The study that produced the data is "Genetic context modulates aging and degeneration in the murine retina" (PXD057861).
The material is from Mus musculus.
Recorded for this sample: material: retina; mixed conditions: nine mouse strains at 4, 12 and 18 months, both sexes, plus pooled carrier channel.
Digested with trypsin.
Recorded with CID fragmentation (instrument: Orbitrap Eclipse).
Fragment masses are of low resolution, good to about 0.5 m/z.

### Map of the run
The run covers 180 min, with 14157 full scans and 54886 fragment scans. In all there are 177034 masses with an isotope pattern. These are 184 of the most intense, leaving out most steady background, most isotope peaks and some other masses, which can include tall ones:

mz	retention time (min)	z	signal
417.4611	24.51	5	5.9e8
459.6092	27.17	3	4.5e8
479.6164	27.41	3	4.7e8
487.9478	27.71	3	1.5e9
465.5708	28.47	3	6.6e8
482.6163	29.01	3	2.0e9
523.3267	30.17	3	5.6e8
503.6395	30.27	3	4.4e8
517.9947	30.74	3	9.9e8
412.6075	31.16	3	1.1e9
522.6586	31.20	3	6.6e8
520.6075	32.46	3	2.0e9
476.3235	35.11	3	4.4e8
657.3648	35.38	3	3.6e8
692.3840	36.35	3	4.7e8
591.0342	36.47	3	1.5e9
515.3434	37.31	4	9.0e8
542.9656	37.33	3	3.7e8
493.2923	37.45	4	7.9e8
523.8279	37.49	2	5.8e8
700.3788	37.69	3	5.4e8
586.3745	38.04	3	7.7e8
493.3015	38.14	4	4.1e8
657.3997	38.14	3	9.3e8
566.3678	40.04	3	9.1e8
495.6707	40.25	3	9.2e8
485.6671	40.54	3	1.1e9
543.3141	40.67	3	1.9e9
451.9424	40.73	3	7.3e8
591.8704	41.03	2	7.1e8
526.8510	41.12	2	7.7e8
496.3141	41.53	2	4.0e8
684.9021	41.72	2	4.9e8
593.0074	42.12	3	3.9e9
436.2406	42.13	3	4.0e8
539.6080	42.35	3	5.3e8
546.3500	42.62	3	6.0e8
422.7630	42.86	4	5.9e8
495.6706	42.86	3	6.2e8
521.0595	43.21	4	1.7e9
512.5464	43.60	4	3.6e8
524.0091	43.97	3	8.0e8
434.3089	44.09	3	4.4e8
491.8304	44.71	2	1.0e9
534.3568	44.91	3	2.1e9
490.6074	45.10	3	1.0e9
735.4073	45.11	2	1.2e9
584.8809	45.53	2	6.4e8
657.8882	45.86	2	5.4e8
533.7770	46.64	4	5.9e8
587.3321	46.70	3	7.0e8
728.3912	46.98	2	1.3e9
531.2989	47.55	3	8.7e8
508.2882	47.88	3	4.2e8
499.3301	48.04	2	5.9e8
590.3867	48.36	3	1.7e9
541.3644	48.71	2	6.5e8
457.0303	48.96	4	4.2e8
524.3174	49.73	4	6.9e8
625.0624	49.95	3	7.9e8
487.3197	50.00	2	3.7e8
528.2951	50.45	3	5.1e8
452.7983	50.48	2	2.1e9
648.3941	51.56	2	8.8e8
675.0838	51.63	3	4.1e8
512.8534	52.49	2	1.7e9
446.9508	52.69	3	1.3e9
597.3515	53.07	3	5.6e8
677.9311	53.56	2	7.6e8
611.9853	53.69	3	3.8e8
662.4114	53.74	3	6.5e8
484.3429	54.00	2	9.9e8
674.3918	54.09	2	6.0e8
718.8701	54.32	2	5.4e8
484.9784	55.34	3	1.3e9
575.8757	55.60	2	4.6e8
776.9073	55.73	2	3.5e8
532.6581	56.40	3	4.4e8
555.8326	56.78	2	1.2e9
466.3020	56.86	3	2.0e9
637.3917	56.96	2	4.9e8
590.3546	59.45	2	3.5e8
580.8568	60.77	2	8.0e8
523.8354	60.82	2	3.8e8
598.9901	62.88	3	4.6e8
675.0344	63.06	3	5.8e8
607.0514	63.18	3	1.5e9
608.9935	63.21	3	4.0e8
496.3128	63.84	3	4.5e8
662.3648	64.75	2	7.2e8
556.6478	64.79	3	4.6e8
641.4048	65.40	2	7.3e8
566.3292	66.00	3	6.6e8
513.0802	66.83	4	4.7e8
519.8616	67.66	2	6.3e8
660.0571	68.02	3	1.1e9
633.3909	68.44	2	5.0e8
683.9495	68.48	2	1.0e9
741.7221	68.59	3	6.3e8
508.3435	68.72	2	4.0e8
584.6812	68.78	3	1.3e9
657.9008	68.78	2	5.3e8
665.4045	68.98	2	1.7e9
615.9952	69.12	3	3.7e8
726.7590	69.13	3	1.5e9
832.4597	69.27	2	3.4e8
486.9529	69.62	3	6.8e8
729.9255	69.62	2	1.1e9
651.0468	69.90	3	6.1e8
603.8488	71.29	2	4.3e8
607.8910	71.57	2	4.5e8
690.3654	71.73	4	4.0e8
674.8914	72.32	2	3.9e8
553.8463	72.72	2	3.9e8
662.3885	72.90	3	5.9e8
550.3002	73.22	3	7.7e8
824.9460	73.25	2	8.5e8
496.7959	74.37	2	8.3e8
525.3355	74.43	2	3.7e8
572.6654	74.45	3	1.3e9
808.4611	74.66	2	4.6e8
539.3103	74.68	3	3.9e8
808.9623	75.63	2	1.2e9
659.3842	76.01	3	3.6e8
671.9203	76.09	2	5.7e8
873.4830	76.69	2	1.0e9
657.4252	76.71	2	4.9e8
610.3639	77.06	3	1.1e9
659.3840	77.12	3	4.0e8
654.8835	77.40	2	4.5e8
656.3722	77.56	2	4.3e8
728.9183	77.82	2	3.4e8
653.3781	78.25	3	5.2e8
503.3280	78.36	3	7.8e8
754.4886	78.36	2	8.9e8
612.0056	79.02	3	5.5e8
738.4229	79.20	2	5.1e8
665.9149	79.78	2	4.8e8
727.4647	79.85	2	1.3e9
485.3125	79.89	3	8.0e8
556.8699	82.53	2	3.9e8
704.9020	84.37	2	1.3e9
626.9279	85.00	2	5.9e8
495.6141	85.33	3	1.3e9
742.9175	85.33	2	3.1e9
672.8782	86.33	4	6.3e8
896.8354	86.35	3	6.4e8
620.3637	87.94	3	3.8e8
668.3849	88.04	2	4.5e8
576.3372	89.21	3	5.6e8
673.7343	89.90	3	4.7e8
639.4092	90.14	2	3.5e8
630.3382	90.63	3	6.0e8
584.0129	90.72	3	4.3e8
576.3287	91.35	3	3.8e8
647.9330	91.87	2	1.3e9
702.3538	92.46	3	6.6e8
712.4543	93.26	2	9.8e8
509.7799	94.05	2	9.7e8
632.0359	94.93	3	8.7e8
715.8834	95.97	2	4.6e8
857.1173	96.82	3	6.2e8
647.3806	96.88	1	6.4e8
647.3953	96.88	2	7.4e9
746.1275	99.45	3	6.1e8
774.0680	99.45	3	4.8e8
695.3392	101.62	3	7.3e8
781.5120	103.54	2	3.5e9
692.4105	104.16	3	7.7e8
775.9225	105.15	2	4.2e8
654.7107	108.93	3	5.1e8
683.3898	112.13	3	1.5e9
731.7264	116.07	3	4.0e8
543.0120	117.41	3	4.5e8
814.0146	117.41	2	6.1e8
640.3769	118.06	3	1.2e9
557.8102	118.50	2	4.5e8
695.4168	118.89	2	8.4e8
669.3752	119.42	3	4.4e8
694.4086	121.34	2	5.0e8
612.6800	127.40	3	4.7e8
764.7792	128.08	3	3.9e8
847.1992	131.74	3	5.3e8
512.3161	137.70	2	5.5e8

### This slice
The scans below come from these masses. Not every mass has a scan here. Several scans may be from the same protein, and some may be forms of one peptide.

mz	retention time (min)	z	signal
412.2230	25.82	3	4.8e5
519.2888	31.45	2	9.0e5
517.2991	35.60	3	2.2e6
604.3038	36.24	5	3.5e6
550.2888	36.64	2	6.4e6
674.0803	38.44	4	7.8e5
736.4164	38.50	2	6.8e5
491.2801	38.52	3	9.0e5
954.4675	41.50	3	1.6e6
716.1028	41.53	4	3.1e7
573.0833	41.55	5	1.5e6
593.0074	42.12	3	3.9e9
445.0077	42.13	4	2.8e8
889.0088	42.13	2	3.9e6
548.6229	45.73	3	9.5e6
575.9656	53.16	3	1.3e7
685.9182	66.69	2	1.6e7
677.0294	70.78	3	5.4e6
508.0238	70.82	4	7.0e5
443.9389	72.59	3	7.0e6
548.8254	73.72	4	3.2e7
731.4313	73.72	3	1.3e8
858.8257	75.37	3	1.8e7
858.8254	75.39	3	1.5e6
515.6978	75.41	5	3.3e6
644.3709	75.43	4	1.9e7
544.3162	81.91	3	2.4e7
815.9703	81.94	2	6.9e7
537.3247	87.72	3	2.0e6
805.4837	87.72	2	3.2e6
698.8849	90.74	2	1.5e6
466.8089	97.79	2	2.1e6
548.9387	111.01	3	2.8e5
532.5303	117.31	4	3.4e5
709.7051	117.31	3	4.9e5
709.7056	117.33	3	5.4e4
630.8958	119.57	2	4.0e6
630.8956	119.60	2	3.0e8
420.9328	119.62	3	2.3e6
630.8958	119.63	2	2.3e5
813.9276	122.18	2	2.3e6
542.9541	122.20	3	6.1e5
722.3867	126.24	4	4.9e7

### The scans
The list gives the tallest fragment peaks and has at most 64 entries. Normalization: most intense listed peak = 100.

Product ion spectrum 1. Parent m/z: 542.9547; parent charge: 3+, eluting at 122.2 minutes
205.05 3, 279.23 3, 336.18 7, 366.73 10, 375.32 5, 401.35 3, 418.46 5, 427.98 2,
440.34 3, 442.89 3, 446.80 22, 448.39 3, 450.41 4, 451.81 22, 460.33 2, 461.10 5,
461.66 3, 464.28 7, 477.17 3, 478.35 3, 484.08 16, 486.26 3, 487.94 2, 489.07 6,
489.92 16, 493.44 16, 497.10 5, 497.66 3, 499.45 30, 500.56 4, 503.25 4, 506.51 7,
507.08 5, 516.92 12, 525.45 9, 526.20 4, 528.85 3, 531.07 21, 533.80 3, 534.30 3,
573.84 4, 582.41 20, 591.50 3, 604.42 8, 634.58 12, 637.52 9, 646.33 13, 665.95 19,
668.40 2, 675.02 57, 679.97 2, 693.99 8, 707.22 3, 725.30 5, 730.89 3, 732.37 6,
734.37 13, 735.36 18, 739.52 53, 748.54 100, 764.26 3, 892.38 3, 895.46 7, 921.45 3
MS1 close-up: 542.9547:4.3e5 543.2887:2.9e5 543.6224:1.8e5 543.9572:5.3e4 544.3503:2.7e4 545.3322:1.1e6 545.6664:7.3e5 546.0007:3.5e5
Candidate: (tmtpro)-LADQC(cam)TGLQGFL
P(correct): 90%
Assignments: 748.54 (b11++), 675.02 (b10++), 739.52 (b11-H2O++), 446.80 (b5++), 582.41 (b8++), 665.95 (b10-H2O++), 735.36 (y7), 646.33 (b9++), 516.92 (b7-H2O++), 366.73 (b4++), 637.52 (b9-H2O++), 604.42 (b3), 895.46 (y8), 336.18 (y3), 464.28 (y4), 732.37 (b4), 418.46 (b1), 279.23 (y2), 892.38 (b5)

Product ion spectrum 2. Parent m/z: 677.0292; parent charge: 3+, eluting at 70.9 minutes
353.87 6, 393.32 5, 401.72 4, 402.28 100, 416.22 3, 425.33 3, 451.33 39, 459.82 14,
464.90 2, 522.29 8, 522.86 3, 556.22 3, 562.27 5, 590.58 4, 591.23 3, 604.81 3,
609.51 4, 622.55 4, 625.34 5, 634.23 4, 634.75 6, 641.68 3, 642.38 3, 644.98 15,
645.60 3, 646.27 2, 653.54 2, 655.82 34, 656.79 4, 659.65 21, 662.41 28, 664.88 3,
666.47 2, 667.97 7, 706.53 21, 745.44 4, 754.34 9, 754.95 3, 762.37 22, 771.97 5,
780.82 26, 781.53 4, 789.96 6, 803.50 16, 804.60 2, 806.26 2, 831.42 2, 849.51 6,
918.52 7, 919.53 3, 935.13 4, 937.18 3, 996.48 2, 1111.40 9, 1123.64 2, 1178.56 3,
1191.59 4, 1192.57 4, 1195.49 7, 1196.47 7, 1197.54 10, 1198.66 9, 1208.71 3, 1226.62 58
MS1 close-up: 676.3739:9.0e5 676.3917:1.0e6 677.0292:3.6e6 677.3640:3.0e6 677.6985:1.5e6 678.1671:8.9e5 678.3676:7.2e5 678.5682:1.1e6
Candidate: (tmtpro)-GEATVSFDDPPSAK(tmtpro)
P(correct): 99%
Assignments: 402.28 (y5++), 1226.62 (b9), 451.33 (y1), 662.41 (b10++), 780.82 (b13-H2O++), 762.37 (b5), 706.53 (y4), 803.50 (y5), 459.82 (y6++), 754.34 (b12++), 522.29 (y2), 918.52 (y6), 849.51 (b6), 789.96 (b13++), 562.27 (b3), 609.51 (y3), 919.53 (y6 M+1), 804.60 (y5 M+1), 996.48 (b7), 831.42 (b6-H2O)

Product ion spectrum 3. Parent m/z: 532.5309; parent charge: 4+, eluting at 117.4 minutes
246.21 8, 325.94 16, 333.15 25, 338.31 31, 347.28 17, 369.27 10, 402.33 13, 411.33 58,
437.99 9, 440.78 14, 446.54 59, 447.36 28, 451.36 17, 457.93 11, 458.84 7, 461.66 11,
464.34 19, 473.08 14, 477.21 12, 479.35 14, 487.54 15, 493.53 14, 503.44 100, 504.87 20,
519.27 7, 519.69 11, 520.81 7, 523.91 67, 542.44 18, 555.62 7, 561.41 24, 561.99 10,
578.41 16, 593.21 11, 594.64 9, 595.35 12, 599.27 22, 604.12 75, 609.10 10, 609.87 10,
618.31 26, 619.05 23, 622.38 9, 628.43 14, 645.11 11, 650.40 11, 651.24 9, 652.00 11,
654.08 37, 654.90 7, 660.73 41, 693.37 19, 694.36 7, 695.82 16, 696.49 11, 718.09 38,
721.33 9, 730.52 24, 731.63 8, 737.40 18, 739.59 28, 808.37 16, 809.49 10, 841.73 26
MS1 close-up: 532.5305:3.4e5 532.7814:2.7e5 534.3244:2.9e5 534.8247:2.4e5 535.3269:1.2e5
Candidate: (tmtpro)-GDTDQASNILASFGLSAR
P(correct): 99%
Assignments: 503.44 (y5), 604.12 (b9++), 446.54 (y4), 660.73 (b10++), 718.09 (y14++), 654.08 (y13++), 739.59 (b12++), 841.73 (b14++), 618.31 (y12++), 333.15 (y3), 693.37 (b4), 737.40 (y7), 808.37 (y8), 695.82 (b11++), 578.41 (b3), 477.21 (b2), 650.40 (y6), 809.49 (y8 M+1), 246.21 (y2), 694.36 (b4 M+1)

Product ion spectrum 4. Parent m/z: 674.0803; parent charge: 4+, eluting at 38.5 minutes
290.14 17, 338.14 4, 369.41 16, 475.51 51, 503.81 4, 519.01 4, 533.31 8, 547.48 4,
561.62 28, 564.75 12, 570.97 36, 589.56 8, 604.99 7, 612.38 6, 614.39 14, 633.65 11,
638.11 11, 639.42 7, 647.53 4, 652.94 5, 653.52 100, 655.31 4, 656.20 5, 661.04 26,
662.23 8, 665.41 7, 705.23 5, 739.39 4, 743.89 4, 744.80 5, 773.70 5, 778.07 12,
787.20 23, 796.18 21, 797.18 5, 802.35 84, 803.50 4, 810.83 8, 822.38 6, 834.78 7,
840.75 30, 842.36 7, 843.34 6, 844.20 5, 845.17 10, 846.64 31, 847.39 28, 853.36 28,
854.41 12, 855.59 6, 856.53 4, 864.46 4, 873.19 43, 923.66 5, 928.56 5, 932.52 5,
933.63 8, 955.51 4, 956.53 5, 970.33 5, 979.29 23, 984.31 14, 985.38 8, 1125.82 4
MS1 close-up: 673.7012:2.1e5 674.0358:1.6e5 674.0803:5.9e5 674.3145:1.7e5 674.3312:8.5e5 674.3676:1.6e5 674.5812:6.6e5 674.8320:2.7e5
Candidate: (tmtpro)-K(tmtpro)PDGPGGGPGGSHMGGNYGDDR
P(correct): 99%
Assignments: 802.35 (b20+++), 475.51 (b3++), 873.19 (y19++), 570.97 (b13+++), 846.64 (b13-H2O++), 840.75 (b21+++), 853.36 (y8), 979.29 (y21++), 796.18 (y7 or y17++), 290.14 (y2), 369.41 (b1++), 614.39 (b14+++), 984.31 (y9), 778.07 (b12-H2O++), 854.41 (y8 M+1), 638.11 (b8++), 633.65 (y12++ or b15+++), 985.38 (y9 M+1), 604.99 (y11++), 932.52 (b3-NH3), 503.81 (b4++)

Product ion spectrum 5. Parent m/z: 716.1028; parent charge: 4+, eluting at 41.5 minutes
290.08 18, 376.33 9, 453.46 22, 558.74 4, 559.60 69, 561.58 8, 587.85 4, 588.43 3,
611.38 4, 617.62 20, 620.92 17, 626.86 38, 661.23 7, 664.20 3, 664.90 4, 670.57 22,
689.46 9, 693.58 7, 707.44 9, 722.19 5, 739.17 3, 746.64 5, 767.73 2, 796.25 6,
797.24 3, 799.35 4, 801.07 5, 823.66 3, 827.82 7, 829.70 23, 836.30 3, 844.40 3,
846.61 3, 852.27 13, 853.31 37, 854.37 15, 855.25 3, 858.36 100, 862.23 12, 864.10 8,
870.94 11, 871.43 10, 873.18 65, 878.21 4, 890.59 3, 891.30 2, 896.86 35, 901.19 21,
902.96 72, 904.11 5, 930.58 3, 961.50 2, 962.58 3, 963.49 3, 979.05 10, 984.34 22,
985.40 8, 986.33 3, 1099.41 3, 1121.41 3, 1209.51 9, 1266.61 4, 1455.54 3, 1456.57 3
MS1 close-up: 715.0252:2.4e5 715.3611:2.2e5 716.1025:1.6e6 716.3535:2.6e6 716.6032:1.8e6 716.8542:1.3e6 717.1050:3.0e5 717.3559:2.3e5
Against scan 4, this peptide measures about 168.09 Da heavier. Shared peaks include that scan's y2, y8, y9, y19++ and y21++. Shifted by that mass, divided by the ion's charge: that scan's b1++ to 453.46 (b3++ here), b3++ to 559.60 (b5++ here), b4++ to 587.85 (b6++ here), b13+++ to 626.86 (b15+++ here), b14+++ to 670.57 (b16+++ here).
Candidate: (tmtpro)-APK(tmtpro)PDGPGGGPGGSHMGGNYGDDR
P(correct): 99%
Assignments: 858.36 (b22+++), 559.60 (b5++), 873.18 (y19++), 626.86 (b15+++), 853.31 (y8), 896.86 (b23+++), 829.70 (y23+++), 453.46 (b3++), 670.57 (b16+++), 984.34 (y9), 290.08 (y2), 620.92 (y20+++ or b15-H2O+++), 854.37 (y8 M+1), 862.23 (b14-H2O++), 870.94 (b14++), 979.05 (y21++), 689.46 (b17+++), 376.33 (b1), 985.40 (y9 M+1), 561.58 (y10++), 693.58 (b9++), 796.25 (y7), 587.85 (b6++), 797.24 (y7 M+1), 1121.41 (y10), 739.17 (y6), 844.40 (y18++), 836.30 (y8-NH3)

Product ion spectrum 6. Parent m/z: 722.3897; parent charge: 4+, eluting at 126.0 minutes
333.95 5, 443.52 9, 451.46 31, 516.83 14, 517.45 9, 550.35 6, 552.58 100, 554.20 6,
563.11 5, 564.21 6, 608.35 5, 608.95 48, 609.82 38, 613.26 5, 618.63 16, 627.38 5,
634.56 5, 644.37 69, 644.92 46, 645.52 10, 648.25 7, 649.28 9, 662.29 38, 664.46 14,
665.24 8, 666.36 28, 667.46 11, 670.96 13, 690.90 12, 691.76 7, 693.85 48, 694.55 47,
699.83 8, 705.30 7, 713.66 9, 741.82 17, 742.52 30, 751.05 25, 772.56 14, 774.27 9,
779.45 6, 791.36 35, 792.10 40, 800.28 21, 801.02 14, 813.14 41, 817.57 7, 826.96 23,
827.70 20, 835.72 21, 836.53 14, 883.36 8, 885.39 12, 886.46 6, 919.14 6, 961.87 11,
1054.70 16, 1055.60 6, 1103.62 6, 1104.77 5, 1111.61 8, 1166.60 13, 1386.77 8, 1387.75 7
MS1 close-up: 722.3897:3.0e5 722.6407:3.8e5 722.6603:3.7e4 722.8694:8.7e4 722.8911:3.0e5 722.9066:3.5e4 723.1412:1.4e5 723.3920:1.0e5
Candidate: (tmtpro)-QEPLLFALAVC(cam)SQC(cam)ADINTK(tmtpro)
P(correct): 99%
Assignments: 552.58 (y2), 693.85 (b10++), 608.95 (b8++), 451.46 (y1), 666.36 (y3), 751.05 (y10++), 1054.70 (b16++), 772.56 (b4), 670.96 (y9++), 667.46 (y3 M+1), 961.87 (b14++), 443.52 (b5++), 774.27 (b11++), 1386.77 (b10), 1387.75 (b10 M+1), 817.57 (b12++), 919.14 (y14-H2O++), 1103.62 (b7), 779.45 (y4), 627.38 (y8++), 333.95 (y3++), 1104.77 (b7 M+1)

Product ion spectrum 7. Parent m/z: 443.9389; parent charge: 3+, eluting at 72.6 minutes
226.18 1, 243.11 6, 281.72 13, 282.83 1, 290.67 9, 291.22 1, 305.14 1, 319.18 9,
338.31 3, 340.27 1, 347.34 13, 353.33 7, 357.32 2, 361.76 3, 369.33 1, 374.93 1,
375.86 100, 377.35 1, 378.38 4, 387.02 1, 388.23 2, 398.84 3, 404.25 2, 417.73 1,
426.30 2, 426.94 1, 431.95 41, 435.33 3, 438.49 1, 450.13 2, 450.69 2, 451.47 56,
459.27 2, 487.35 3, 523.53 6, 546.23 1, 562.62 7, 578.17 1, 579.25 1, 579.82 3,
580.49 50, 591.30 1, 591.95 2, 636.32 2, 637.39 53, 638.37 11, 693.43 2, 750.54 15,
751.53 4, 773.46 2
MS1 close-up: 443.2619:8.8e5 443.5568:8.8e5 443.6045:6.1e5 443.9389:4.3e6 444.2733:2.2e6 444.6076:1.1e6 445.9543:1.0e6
Candidate: (tmtpro)-AFGGEIK(tmtpro)
P(correct): 99%
Assignments: 375.86 (y4++), 451.47 (y1), 637.39 (b4), 580.49 (b3), 750.54 (y4), 347.34 (y3++), 638.37 (b4 M+1), 290.67 (b3++), 319.18 (b4++), 523.53 (b2), 751.53 (y4 M+1), 693.43 (y3)

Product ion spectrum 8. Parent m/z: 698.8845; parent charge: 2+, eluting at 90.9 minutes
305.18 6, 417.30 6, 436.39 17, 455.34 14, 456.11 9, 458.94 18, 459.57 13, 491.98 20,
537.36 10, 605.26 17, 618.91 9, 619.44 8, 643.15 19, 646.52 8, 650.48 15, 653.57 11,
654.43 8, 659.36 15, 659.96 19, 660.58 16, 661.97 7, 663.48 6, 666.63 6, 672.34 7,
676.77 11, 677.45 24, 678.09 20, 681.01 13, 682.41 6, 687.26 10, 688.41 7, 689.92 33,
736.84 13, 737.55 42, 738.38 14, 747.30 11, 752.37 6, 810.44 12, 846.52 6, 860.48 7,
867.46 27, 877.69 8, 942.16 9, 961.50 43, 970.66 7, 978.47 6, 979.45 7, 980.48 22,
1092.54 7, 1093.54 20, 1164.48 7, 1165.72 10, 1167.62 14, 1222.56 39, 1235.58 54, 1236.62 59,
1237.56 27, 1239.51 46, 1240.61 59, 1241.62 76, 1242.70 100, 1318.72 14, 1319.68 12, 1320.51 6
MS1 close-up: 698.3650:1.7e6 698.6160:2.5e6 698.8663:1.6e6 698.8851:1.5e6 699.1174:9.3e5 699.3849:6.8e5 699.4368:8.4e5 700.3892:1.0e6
Candidate: (tmtpro)-MTIC(cam)GILER
P(correct): 99%
Assignments: 961.50 (y8), 1222.56 (b8), 689.92 (precursor-H2O++), 867.46 (b5), 980.48 (b6), 1093.54 (b7), 436.39 (b1), 650.48 (b3), 810.44 (b4), 747.30 (y6), 537.36 (b2), 860.48 (y7), 417.30 (y3)

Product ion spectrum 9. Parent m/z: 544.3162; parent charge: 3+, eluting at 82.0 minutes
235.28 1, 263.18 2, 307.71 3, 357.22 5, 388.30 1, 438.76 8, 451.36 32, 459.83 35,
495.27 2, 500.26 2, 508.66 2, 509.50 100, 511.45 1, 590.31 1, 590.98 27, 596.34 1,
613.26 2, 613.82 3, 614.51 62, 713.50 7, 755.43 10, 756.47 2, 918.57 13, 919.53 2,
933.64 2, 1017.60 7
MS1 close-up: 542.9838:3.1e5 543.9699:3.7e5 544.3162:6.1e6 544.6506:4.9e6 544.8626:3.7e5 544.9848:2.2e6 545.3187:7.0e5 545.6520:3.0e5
Candidate: (tmtpro)-SYSIYVYK(tmtpro)
P(correct): 99%
Assignments: 509.50 (b6++), 614.51 (y2), 459.83 (b5++), 451.36 (y1), 590.98 (b7++), 918.57 (b5), 755.43 (b4), 438.76 (y4++), 1017.60 (b6), 713.50 (y3), 357.22 (y3++), 307.71 (y2++), 756.47 (b4 M+1), 919.53 (b5 M+1)

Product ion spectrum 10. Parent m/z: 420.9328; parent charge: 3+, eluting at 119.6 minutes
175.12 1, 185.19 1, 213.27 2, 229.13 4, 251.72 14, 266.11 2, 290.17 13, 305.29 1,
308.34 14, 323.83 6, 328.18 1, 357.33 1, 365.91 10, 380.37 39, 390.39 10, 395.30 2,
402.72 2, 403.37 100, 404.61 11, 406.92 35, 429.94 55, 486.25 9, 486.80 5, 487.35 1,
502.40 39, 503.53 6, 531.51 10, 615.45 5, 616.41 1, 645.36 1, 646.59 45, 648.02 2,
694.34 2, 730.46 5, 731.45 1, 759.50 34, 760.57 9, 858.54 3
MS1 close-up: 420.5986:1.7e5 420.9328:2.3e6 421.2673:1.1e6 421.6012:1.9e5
Candidate: (tmtpro)-IIDLVLDR
P(correct): 99%
Assignments: 403.37 (y3), 429.94 (b5++), 646.59 (b3), 502.40 (y4), 380.37 (b4++), 759.50 (b4), 308.34 (y5++), 251.72 (y4++), 290.17 (y2), 365.91 (y6++), 390.39 (a1), 531.51 (b2), 760.57 (b4 M+1), 486.25 (b6++), 323.83 (b3++), 730.46 (y6), 615.45 (y5), 858.54 (b5), 616.41 (y5 M+1), 731.45 (y6 M+1)

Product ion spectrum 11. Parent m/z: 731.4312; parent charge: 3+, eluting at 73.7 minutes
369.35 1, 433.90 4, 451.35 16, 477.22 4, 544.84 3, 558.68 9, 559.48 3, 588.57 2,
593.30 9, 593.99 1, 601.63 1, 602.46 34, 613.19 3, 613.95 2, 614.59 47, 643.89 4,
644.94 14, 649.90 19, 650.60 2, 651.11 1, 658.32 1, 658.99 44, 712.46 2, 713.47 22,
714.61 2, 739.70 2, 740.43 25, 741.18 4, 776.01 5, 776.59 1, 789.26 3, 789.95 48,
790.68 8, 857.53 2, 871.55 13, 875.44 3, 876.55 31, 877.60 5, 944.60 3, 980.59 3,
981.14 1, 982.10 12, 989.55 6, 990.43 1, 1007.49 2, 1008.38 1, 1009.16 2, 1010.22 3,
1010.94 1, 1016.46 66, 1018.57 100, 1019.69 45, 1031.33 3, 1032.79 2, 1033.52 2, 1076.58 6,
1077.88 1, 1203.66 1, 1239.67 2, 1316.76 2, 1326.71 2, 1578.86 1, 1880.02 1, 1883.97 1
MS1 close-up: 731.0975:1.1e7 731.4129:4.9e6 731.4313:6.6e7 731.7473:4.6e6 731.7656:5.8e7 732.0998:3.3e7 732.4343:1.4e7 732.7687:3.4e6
Against scan 9, the neutral mass is about 561.34 Da heavier. The peaks in common include that scan's y1, y2 and y3. Moved by the same mass, divided by the ion's charge: that scan's b4 to 1316.76 (b6 here), b5++ to 740.43 (b7++ here), b6++ to 789.95 (b8++ here), b7++ to 871.55 (b9++ here).
Candidate: (tmtpro)-K(tmtpro)ESYSIYVYK(tmtpro)
P(correct): 99%
Assignments: 789.95 (b8++), 614.59 (y2), 658.99 (b6++), 602.46 (b5++), 876.55 (y4), 740.43 (b7++), 713.47 (y3), 649.90 (b6-H2O++), 451.35 (y1), 871.55 (b9++), 558.68 (b4++), 593.30 (b5-H2O++), 1076.58 (y6), 989.55 (y5), 877.60 (y4 M+1), 477.22 (b3++), 433.90 (b2++), 1326.71 (y8), 1316.76 (b6), 714.61 (y3 M+1), 990.43 (y5 M+1)

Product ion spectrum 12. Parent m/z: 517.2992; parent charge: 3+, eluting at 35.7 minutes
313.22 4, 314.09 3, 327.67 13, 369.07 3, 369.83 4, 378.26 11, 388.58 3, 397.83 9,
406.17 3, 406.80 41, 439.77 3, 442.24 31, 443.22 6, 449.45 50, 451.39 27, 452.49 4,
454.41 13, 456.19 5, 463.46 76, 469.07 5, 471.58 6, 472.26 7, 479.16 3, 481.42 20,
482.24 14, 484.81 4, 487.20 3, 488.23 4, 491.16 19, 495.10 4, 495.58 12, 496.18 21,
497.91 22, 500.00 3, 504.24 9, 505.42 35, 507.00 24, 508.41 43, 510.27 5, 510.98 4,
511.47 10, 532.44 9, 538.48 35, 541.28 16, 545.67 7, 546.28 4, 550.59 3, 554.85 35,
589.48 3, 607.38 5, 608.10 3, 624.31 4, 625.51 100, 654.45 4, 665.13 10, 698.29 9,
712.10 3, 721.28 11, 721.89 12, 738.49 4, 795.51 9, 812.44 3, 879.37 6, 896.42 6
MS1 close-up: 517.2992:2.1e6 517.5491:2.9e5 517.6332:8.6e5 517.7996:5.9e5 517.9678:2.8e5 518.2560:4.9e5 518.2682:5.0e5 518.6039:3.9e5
Candidate: (tmtpro)-HPDTGISSK(tmtpro)
P(correct): 99%
Assignments: 625.51 (y3), 463.46 (b6++), 406.80 (b5++), 538.48 (y2), 554.85 (y8++), 442.24 (b1), 451.39 (y1), 454.41 (b6-H2O++), 327.67 (b3++), 378.26 (b4++), 795.51 (y5), 443.22 (b1 M+1), 738.49 (y4), 654.45 (b3), 452.49 (y1 M+1), 812.44 (b5)

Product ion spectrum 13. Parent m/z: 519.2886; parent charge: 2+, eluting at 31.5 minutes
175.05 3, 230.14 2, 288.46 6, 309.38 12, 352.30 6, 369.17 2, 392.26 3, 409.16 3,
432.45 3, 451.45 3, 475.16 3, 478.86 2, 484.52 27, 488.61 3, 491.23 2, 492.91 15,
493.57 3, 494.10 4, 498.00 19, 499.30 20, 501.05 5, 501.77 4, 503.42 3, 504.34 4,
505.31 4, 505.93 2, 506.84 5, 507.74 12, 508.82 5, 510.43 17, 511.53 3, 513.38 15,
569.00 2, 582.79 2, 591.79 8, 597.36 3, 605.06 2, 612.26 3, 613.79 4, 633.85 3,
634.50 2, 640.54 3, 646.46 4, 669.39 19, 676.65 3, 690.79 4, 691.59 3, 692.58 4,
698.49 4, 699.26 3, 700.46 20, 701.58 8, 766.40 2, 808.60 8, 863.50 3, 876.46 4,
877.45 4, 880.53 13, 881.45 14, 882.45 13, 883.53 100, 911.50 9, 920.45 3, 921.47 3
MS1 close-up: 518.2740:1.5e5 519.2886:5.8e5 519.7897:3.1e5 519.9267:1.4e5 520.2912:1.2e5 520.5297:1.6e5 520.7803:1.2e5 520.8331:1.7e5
Candidate: (tmtpro)-SYGGPPR
P(correct): 35%
Lower-ranked matches: another sequence or form [65%]
Assignments: 669.39 (b4), 510.43 (precursor-H2O++), 646.46 (y6), 612.26 (b3), 863.50 (b6), 392.26 (b1), 175.05 (y1), 766.40 (b5), 369.17 (y3)

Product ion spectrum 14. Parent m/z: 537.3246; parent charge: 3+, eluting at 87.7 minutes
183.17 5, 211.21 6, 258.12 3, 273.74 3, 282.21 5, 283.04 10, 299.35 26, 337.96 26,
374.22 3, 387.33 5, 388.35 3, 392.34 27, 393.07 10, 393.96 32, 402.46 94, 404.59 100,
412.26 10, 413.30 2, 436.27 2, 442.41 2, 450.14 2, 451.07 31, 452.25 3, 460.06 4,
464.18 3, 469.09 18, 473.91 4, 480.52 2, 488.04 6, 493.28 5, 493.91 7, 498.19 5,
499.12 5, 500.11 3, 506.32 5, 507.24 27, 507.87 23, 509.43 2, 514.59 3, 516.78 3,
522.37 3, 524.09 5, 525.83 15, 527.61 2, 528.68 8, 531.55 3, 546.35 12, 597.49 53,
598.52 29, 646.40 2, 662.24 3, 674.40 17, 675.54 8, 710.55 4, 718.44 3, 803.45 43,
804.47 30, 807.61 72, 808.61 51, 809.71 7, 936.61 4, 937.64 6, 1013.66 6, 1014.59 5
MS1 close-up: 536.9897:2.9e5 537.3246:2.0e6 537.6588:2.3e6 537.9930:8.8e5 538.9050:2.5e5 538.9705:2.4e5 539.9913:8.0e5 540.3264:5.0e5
Candidate: (tmtpro)-SPGQEPIPIVLR
P(correct): 99%
Assignments: 404.59 (y7++), 402.46 (b5++), 807.61 (y7), 597.49 (y5), 803.45 (b5), 451.07 (b6++), 507.24 (b7++), 392.34 (b1), 337.96 (b4++), 299.35 (y5++), 469.09 (y8++), 674.40 (b4), 546.35 (b3), 675.54 (b4 M+1), 1013.66 (b7), 387.33 (y3), 936.61 (y8), 710.55 (y6), 718.44 (b11++)

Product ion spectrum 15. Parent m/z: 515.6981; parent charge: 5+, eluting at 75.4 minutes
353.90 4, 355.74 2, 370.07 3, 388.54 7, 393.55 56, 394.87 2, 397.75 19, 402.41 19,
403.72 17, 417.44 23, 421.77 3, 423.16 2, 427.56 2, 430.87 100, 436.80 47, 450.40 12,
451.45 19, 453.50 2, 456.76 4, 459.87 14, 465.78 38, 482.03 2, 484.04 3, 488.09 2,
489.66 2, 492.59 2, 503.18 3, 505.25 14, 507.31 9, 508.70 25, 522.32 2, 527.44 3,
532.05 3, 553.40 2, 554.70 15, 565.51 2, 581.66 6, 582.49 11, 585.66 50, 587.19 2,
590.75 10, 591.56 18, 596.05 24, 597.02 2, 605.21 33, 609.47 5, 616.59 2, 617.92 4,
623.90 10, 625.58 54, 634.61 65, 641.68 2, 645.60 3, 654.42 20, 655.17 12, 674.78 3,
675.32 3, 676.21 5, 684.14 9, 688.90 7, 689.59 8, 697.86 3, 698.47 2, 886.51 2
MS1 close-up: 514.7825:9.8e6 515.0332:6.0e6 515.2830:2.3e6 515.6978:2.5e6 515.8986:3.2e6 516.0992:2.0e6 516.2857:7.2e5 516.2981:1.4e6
Compared with scan 2, this peptide measures about 545.39 Da heavier. Shared peaks include scan 2's y1, y2, y3, y5++ and y6++.
Candidate: (tmtpro)-LK(tmtpro)GEATVSFDDPPSAK(tmtpro)
P(correct): 99%
Assignments: 634.61 (y9++), 605.21 (b6++), 654.42 (b7++), 451.45 (y1), 402.41 (y5++), 554.70 (b5++), 459.87 (y6++), 505.25 (y2-NH3), 590.75 (y8++), 684.14 (y10++), 609.47 (y3), 522.32 (y2)

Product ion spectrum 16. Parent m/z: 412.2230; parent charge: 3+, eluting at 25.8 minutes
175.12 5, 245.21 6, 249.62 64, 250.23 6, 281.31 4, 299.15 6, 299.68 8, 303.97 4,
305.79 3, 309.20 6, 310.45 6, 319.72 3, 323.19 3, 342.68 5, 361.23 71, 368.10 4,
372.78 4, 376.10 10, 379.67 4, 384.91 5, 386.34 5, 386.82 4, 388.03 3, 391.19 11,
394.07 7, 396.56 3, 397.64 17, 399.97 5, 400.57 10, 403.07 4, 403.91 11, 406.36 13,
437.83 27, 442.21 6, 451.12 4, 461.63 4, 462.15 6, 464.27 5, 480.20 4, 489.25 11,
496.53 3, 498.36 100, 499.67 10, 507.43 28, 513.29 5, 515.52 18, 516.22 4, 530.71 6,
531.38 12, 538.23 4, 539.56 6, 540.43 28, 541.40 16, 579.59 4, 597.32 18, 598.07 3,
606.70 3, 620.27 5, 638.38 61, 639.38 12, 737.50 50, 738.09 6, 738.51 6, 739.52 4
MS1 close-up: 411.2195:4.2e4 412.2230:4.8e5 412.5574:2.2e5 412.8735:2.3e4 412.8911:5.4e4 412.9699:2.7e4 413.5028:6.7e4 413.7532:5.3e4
Candidate: (tmtpro)-TTMVHGER
P(correct): 99%
Assignments: 498.36 (y4), 361.23 (y3), 249.62 (y4++), 638.38 (b3), 737.50 (b4), 507.43 (b2), 437.83 (b5++), 597.32 (y5), 406.36 (b1), 639.38 (b3 M+1), 175.12 (y1)

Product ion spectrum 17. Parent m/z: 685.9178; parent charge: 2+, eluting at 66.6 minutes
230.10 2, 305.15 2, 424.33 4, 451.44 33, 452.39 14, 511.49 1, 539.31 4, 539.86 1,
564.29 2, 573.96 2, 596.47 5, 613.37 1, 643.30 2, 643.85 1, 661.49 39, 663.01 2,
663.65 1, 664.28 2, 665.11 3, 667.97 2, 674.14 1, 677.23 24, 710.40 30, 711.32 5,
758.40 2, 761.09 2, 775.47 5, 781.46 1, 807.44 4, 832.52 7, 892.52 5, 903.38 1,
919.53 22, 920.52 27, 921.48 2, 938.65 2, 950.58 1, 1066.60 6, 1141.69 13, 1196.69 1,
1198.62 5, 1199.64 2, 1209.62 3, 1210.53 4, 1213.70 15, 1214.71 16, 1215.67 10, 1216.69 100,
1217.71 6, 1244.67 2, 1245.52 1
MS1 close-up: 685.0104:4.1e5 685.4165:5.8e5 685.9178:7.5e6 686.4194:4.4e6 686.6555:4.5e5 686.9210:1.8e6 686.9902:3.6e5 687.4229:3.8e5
Candidate: (tmtpro)-FSGNPIK(tmtpro)
P(correct): 99%
Assignments: 661.49 (y3), 451.44 (y1), 710.40 (b4), 920.52 (b6), 677.23 (precursor-H2O++), 919.53 (y6), 832.52 (y5), 596.47 (b3), 711.32 (b4 M+1), 775.47 (y4), 892.52 (a6), 807.44 (b5), 539.31 (b2), 424.33 (a1), 564.29 (y2), 921.48 (b6 M+1)

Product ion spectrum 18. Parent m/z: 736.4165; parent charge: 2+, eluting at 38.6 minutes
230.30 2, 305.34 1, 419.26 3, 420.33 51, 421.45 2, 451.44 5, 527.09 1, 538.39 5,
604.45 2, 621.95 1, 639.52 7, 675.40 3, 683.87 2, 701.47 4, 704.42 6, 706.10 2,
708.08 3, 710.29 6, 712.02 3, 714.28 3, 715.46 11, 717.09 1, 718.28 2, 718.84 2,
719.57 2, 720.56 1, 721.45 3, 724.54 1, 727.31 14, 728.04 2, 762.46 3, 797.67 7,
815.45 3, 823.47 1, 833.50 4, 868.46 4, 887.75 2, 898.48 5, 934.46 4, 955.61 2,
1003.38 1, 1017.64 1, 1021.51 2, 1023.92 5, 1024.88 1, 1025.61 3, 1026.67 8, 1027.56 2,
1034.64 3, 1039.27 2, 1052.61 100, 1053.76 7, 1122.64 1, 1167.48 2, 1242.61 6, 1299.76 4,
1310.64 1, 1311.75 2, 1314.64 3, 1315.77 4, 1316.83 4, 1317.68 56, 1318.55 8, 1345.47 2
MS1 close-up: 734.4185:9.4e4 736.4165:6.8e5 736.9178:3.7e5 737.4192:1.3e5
Candidate: (tmtpro)-DPSASATSK(tmtpro)
P(correct): 99%
Assignments: 1052.61 (y8), 420.33 (b1), 727.31 (precursor-H2O++), 1053.76 (y8 M+1), 639.52 (y3), 797.67 (y5), 538.39 (y2), 451.44 (y1), 833.50 (b6), 934.46 (b7), 868.46 (y6), 1034.64 (y8-H2O), 762.46 (b5), 815.45 (b6-H2O), 675.40 (b4), 421.45 (b1 M+1)

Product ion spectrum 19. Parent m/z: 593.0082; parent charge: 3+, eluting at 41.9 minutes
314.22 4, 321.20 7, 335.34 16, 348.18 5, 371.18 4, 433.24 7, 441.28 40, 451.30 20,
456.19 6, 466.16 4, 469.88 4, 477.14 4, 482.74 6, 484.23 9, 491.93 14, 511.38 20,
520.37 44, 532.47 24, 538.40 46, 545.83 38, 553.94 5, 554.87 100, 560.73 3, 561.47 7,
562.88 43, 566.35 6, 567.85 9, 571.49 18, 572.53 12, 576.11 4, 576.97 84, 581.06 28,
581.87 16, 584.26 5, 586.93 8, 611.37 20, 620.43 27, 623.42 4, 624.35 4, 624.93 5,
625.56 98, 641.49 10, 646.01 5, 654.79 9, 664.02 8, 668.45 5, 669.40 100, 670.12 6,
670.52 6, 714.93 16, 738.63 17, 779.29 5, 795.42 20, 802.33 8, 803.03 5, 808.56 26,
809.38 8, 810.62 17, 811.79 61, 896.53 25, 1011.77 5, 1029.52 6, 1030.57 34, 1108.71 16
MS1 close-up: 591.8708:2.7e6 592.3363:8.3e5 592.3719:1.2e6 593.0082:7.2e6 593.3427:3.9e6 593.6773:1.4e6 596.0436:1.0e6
Against scan 12, the neutral mass is about 227.13 Da heavier. Recurring here: scan 12's y1, y2, y3, y4, y5 and y8++. Moved by the same mass, divided by the ion's charge: scan 12's b1 to 669.40 (b3 here), b3++ to 441.28 (b5++ here), b4++ to 491.93 (b6++ here), b5++ to 520.37 (b7++ here), b6++ to 576.97 (b8++ here).
Candidate: (tmtpro)-QVHPDTGISSK(tmtpro)
P(correct): 99%
Assignments: 554.87 (y8++), 669.40 (b3), 625.56 (y3), 576.97 (b8++), 538.40 (y2), 520.37 (b7++), 441.28 (b5++), 620.43 (b9++), 896.53 (y6), 532.47 (b2), 611.37 (b9-H2O++), 451.30 (y1), 511.38 (b7-H2O++), 795.42 (y5), 738.63 (y4), 1108.71 (y8), 335.34 (b3++), 491.93 (b6++), 641.49 (a3), 567.85 (b8-H2O++), 654.79 (b10-H2O++), 433.24 (b1), 1011.77 (y7), 623.42 (y9++)

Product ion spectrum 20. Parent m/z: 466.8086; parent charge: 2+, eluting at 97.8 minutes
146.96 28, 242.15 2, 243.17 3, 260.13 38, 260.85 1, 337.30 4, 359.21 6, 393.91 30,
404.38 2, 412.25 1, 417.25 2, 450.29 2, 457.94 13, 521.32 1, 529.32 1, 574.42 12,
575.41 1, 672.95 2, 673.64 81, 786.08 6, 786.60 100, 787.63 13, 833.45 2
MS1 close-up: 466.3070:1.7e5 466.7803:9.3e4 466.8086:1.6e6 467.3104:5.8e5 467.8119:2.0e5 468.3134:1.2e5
Candidate: unknown

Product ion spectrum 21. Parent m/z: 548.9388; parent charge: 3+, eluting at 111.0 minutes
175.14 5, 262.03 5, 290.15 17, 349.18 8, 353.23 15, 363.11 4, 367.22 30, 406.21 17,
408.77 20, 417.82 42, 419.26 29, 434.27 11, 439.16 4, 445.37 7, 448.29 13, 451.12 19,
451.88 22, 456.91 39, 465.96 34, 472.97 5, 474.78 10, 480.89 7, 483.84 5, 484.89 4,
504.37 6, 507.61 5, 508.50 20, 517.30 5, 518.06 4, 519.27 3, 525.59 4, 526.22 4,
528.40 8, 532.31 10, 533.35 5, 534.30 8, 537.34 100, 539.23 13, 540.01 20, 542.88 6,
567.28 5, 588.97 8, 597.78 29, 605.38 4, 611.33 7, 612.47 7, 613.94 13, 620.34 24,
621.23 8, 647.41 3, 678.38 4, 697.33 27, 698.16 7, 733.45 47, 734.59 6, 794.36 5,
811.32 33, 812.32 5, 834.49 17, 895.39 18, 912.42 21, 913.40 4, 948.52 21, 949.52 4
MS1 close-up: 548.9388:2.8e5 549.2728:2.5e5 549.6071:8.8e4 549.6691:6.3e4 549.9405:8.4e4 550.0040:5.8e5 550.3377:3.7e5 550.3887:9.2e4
Candidate: (tmtpro)-EWLTNFMEDR
P(correct): 99%
Assignments: 733.45 (b3), 417.82 (b4++), 456.91 (y7++), 465.96 (b5-H2O++), 811.32 (y6), 367.22 (b3++), 419.26 (y3), 697.33 (y5), 620.34 (b2), 912.42 (y7), 948.52 (b5), 895.39 (y7-NH3), 290.15 (y2), 834.49 (b4), 406.21 (y6++ or a1), 613.94 (b7++), 539.23 (b6-H2O++), 434.27 (b1), 532.31 (y4-H2O), 474.78 (b5++), 621.23 (b2 M+1), 349.18 (y5++), 698.16 (y5 M+1), 734.59 (b3 M+1), 812.32 (y6 M+1), 175.14 (y1), 794.36 (y6-NH3), 533.35 (y4-H2O M+1), 913.40 (y7 M+1), 678.38 (b8++), 949.52 (b5 M+1)

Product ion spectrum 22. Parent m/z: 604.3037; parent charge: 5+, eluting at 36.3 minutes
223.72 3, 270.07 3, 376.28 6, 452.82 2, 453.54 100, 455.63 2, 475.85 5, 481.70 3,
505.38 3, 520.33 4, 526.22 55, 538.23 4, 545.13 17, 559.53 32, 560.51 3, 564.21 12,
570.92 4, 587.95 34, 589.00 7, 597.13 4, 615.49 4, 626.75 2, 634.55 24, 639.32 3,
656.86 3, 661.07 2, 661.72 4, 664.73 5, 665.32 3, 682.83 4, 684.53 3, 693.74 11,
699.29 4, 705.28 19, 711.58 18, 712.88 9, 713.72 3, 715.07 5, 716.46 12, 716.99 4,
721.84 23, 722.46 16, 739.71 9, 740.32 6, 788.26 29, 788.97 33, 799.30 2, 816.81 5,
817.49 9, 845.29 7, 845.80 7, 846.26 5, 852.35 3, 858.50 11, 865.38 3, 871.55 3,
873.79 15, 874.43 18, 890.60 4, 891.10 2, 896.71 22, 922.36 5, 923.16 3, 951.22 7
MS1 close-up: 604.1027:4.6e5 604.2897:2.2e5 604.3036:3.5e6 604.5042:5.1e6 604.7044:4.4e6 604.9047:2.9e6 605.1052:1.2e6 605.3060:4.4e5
Relative to scan 5, the neutral mass is about 156.10 Da heavier. Recurring here: scan 5's b1, b3++, b5++, b6++, b9++, b22+++ and b23+++. Shifted by that mass, divided by the ion's charge: scan 5's y18++ to 922.36 (y19++ here).
Candidate: (tmtpro)-APK(tmtpro)PDGPGGGPGGSHMGGNYGDDRR
P(correct): 99%
Assignments: 453.54 (b3++), 526.22 (y15+++), 587.95 (b6++), 559.53 (b5++), 788.26 (y15++), 634.55 (y20+++), 721.84 (b10++), 896.71 (b23+++), 705.28 (y22+++), 711.58 (y13++), 545.13 (y16+++), 873.79 (y18++), 564.21 (y17+++), 693.74 (b9++), 858.50 (b22+++), 739.71 (y14++), 376.28 (b1), 816.81 (y16++), 922.36 (y19++), 682.83 (y12++)

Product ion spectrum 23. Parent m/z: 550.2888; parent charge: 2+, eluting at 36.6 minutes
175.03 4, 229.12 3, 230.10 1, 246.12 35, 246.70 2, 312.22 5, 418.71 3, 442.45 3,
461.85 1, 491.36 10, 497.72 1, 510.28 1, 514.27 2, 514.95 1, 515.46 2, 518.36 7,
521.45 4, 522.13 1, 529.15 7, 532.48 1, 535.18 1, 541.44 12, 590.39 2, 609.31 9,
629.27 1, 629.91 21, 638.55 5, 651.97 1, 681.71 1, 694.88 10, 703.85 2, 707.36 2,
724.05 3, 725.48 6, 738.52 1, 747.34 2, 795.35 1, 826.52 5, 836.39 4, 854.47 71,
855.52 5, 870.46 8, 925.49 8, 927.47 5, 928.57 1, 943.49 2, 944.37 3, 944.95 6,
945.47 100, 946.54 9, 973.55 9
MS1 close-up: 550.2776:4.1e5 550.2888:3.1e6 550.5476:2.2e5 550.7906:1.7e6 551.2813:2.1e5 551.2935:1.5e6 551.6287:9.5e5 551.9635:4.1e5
Candidate: (tmtpro)-GEFSEAR
P(correct): 99%
Assignments: 854.47 (b5), 246.12 (y2), 541.44 (precursor-H2O++), 491.36 (b2), 609.31 (y5), 925.49 (b6), 725.48 (b4), 638.55 (b3), 826.52 (a5), 855.52 (b5 M+1), 836.39 (b5-H2O), 175.03 (y1), 229.12 (y2-NH3)

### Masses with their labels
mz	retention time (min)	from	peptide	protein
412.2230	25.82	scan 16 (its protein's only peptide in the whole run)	(tmtpro)-TTMVHGER	Ank2 (or a close relative) (rests on one peptide)
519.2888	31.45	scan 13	(tmtpro)-SYGGPPR (only a guess)	Rbmxl1, if the peptide is right
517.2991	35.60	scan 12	(tmtpro)-HPDTGISSK(tmtpro)	H2bu2 (or a close relative)
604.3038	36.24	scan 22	(tmtpro)-APK(tmtpro)PDGPGGGPGGSHMGGNYGDDRR	Fus
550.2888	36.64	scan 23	(tmtpro)-GEFSEAR	Tuba1a (or a close relative)
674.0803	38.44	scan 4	(tmtpro)-K(tmtpro)PDGPGGGPGGSHMGGNYGDDR	Fus
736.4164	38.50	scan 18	(tmtpro)-DPSASATSK(tmtpro)	Matr3
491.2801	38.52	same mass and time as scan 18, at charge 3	(tmtpro)-DPSASATSK(tmtpro)	Matr3
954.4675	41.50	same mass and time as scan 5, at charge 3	(tmtpro)-APK(tmtpro)PDGPGGGPGGSHMGGNYGDDR	Fus
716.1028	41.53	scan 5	(tmtpro)-APK(tmtpro)PDGPGGGPGGSHMGGNYGDDR	Fus
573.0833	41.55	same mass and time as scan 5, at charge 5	(tmtpro)-APK(tmtpro)PDGPGGGPGGSHMGGNYGDDR	Fus
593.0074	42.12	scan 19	(tmtpro)-QVHPDTGISSK(tmtpro)	H2bu2 (or a close relative)
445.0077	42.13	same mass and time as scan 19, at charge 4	(tmtpro)-QVHPDTGISSK(tmtpro)	H2bu2 (or a close relative)
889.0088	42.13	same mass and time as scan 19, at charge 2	(tmtpro)-QVHPDTGISSK(tmtpro)	H2bu2 (or a close relative)
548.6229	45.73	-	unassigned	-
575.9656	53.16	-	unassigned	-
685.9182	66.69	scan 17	(tmtpro)-FSGNPIK(tmtpro)	Fus
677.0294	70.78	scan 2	(tmtpro)-GEATVSFDDPPSAK(tmtpro)	Fus
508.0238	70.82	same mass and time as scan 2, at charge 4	(tmtpro)-GEATVSFDDPPSAK(tmtpro)	Fus
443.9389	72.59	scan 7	(tmtpro)-AFGGEIK(tmtpro)	Cacna2d3
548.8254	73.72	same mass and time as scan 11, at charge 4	(tmtpro)-K(tmtpro)ESYSIYVYK(tmtpro)	H2bu2 (or a close relative)
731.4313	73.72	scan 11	(tmtpro)-K(tmtpro)ESYSIYVYK(tmtpro)	H2bu2 (or a close relative)
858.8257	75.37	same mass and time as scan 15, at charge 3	(tmtpro)-LK(tmtpro)GEATVSFDDPPSAK(tmtpro)	Fus
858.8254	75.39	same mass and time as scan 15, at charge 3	(tmtpro)-LK(tmtpro)GEATVSFDDPPSAK(tmtpro)	Fus
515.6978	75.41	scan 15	(tmtpro)-LK(tmtpro)GEATVSFDDPPSAK(tmtpro)	Fus
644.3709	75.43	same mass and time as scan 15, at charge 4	(tmtpro)-LK(tmtpro)GEATVSFDDPPSAK(tmtpro)	Fus
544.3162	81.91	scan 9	(tmtpro)-SYSIYVYK(tmtpro)	H2bu2 (or a close relative)
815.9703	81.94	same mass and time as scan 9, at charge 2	(tmtpro)-SYSIYVYK(tmtpro)	H2bu2 (or a close relative)
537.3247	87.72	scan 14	(tmtpro)-SPGQEPIPIVLR	a variant or close relative of Arhgap1
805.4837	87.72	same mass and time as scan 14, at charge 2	(tmtpro)-SPGQEPIPIVLR	a variant or close relative of Arhgap1
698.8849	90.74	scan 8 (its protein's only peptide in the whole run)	(tmtpro)-MTIC(cam)GILER	Prune1 (rests on one peptide)
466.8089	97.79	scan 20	unassigned	-
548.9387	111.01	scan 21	(tmtpro)-EWLTNFMEDR	Top2b (or a close relative)
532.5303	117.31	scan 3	(tmtpro)-GDTDQASNILASFGLSAR	Matr3
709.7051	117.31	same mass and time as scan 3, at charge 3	(tmtpro)-GDTDQASNILASFGLSAR	Matr3
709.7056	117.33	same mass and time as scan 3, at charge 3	(tmtpro)-GDTDQASNILASFGLSAR	Matr3
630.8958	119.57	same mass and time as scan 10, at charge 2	(tmtpro)-IIDLVLDR	Tuba1a (or a close relative)
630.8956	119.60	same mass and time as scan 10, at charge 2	(tmtpro)-IIDLVLDR	Tuba1a (or a close relative)
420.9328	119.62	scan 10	(tmtpro)-IIDLVLDR	Tuba1a (or a close relative)
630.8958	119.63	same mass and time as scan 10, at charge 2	(tmtpro)-IIDLVLDR	Tuba1a (or a close relative)
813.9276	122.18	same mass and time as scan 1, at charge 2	(tmtpro)-LADQC(cam)TGLQGFL	Tuba1a (or a close relative)
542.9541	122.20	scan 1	(tmtpro)-LADQC(cam)TGLQGFL	Tuba1a (or a close relative)
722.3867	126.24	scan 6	(tmtpro)-QEPLLFALAVC(cam)SQC(cam)ADINTK(tmtpro)	RO60

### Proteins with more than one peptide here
- Scans 1, 10 and 23: 3 peptides of Tubulin alpha-1A chain (Tuba1a, P68369). These scans cover residues 114-121, 125-136 and 416-422 of its 451 residues. Each could also come from a close relative.
- Scans 2, 4, 5, 15, 17 and 22: 6 peptides of RNA-binding protein FUS (Fus, P56959). These scans cover residues 326-341, 352-358 and 442-466 of its 518 residues.
- Scans 3 and 18: 2 peptides of Matrin-3 (Matr3, Q8K310). These scans cover residues 103-120 and 702-710 of its 846 residues.
- Scans 9, 11, 12 and 19: 4 peptides of H2B.U histone 2 (H2bu2, Q9D2U9). These scans cover residues 35-44 and 48-58 of its 126 residues. Each could also come from a close relative.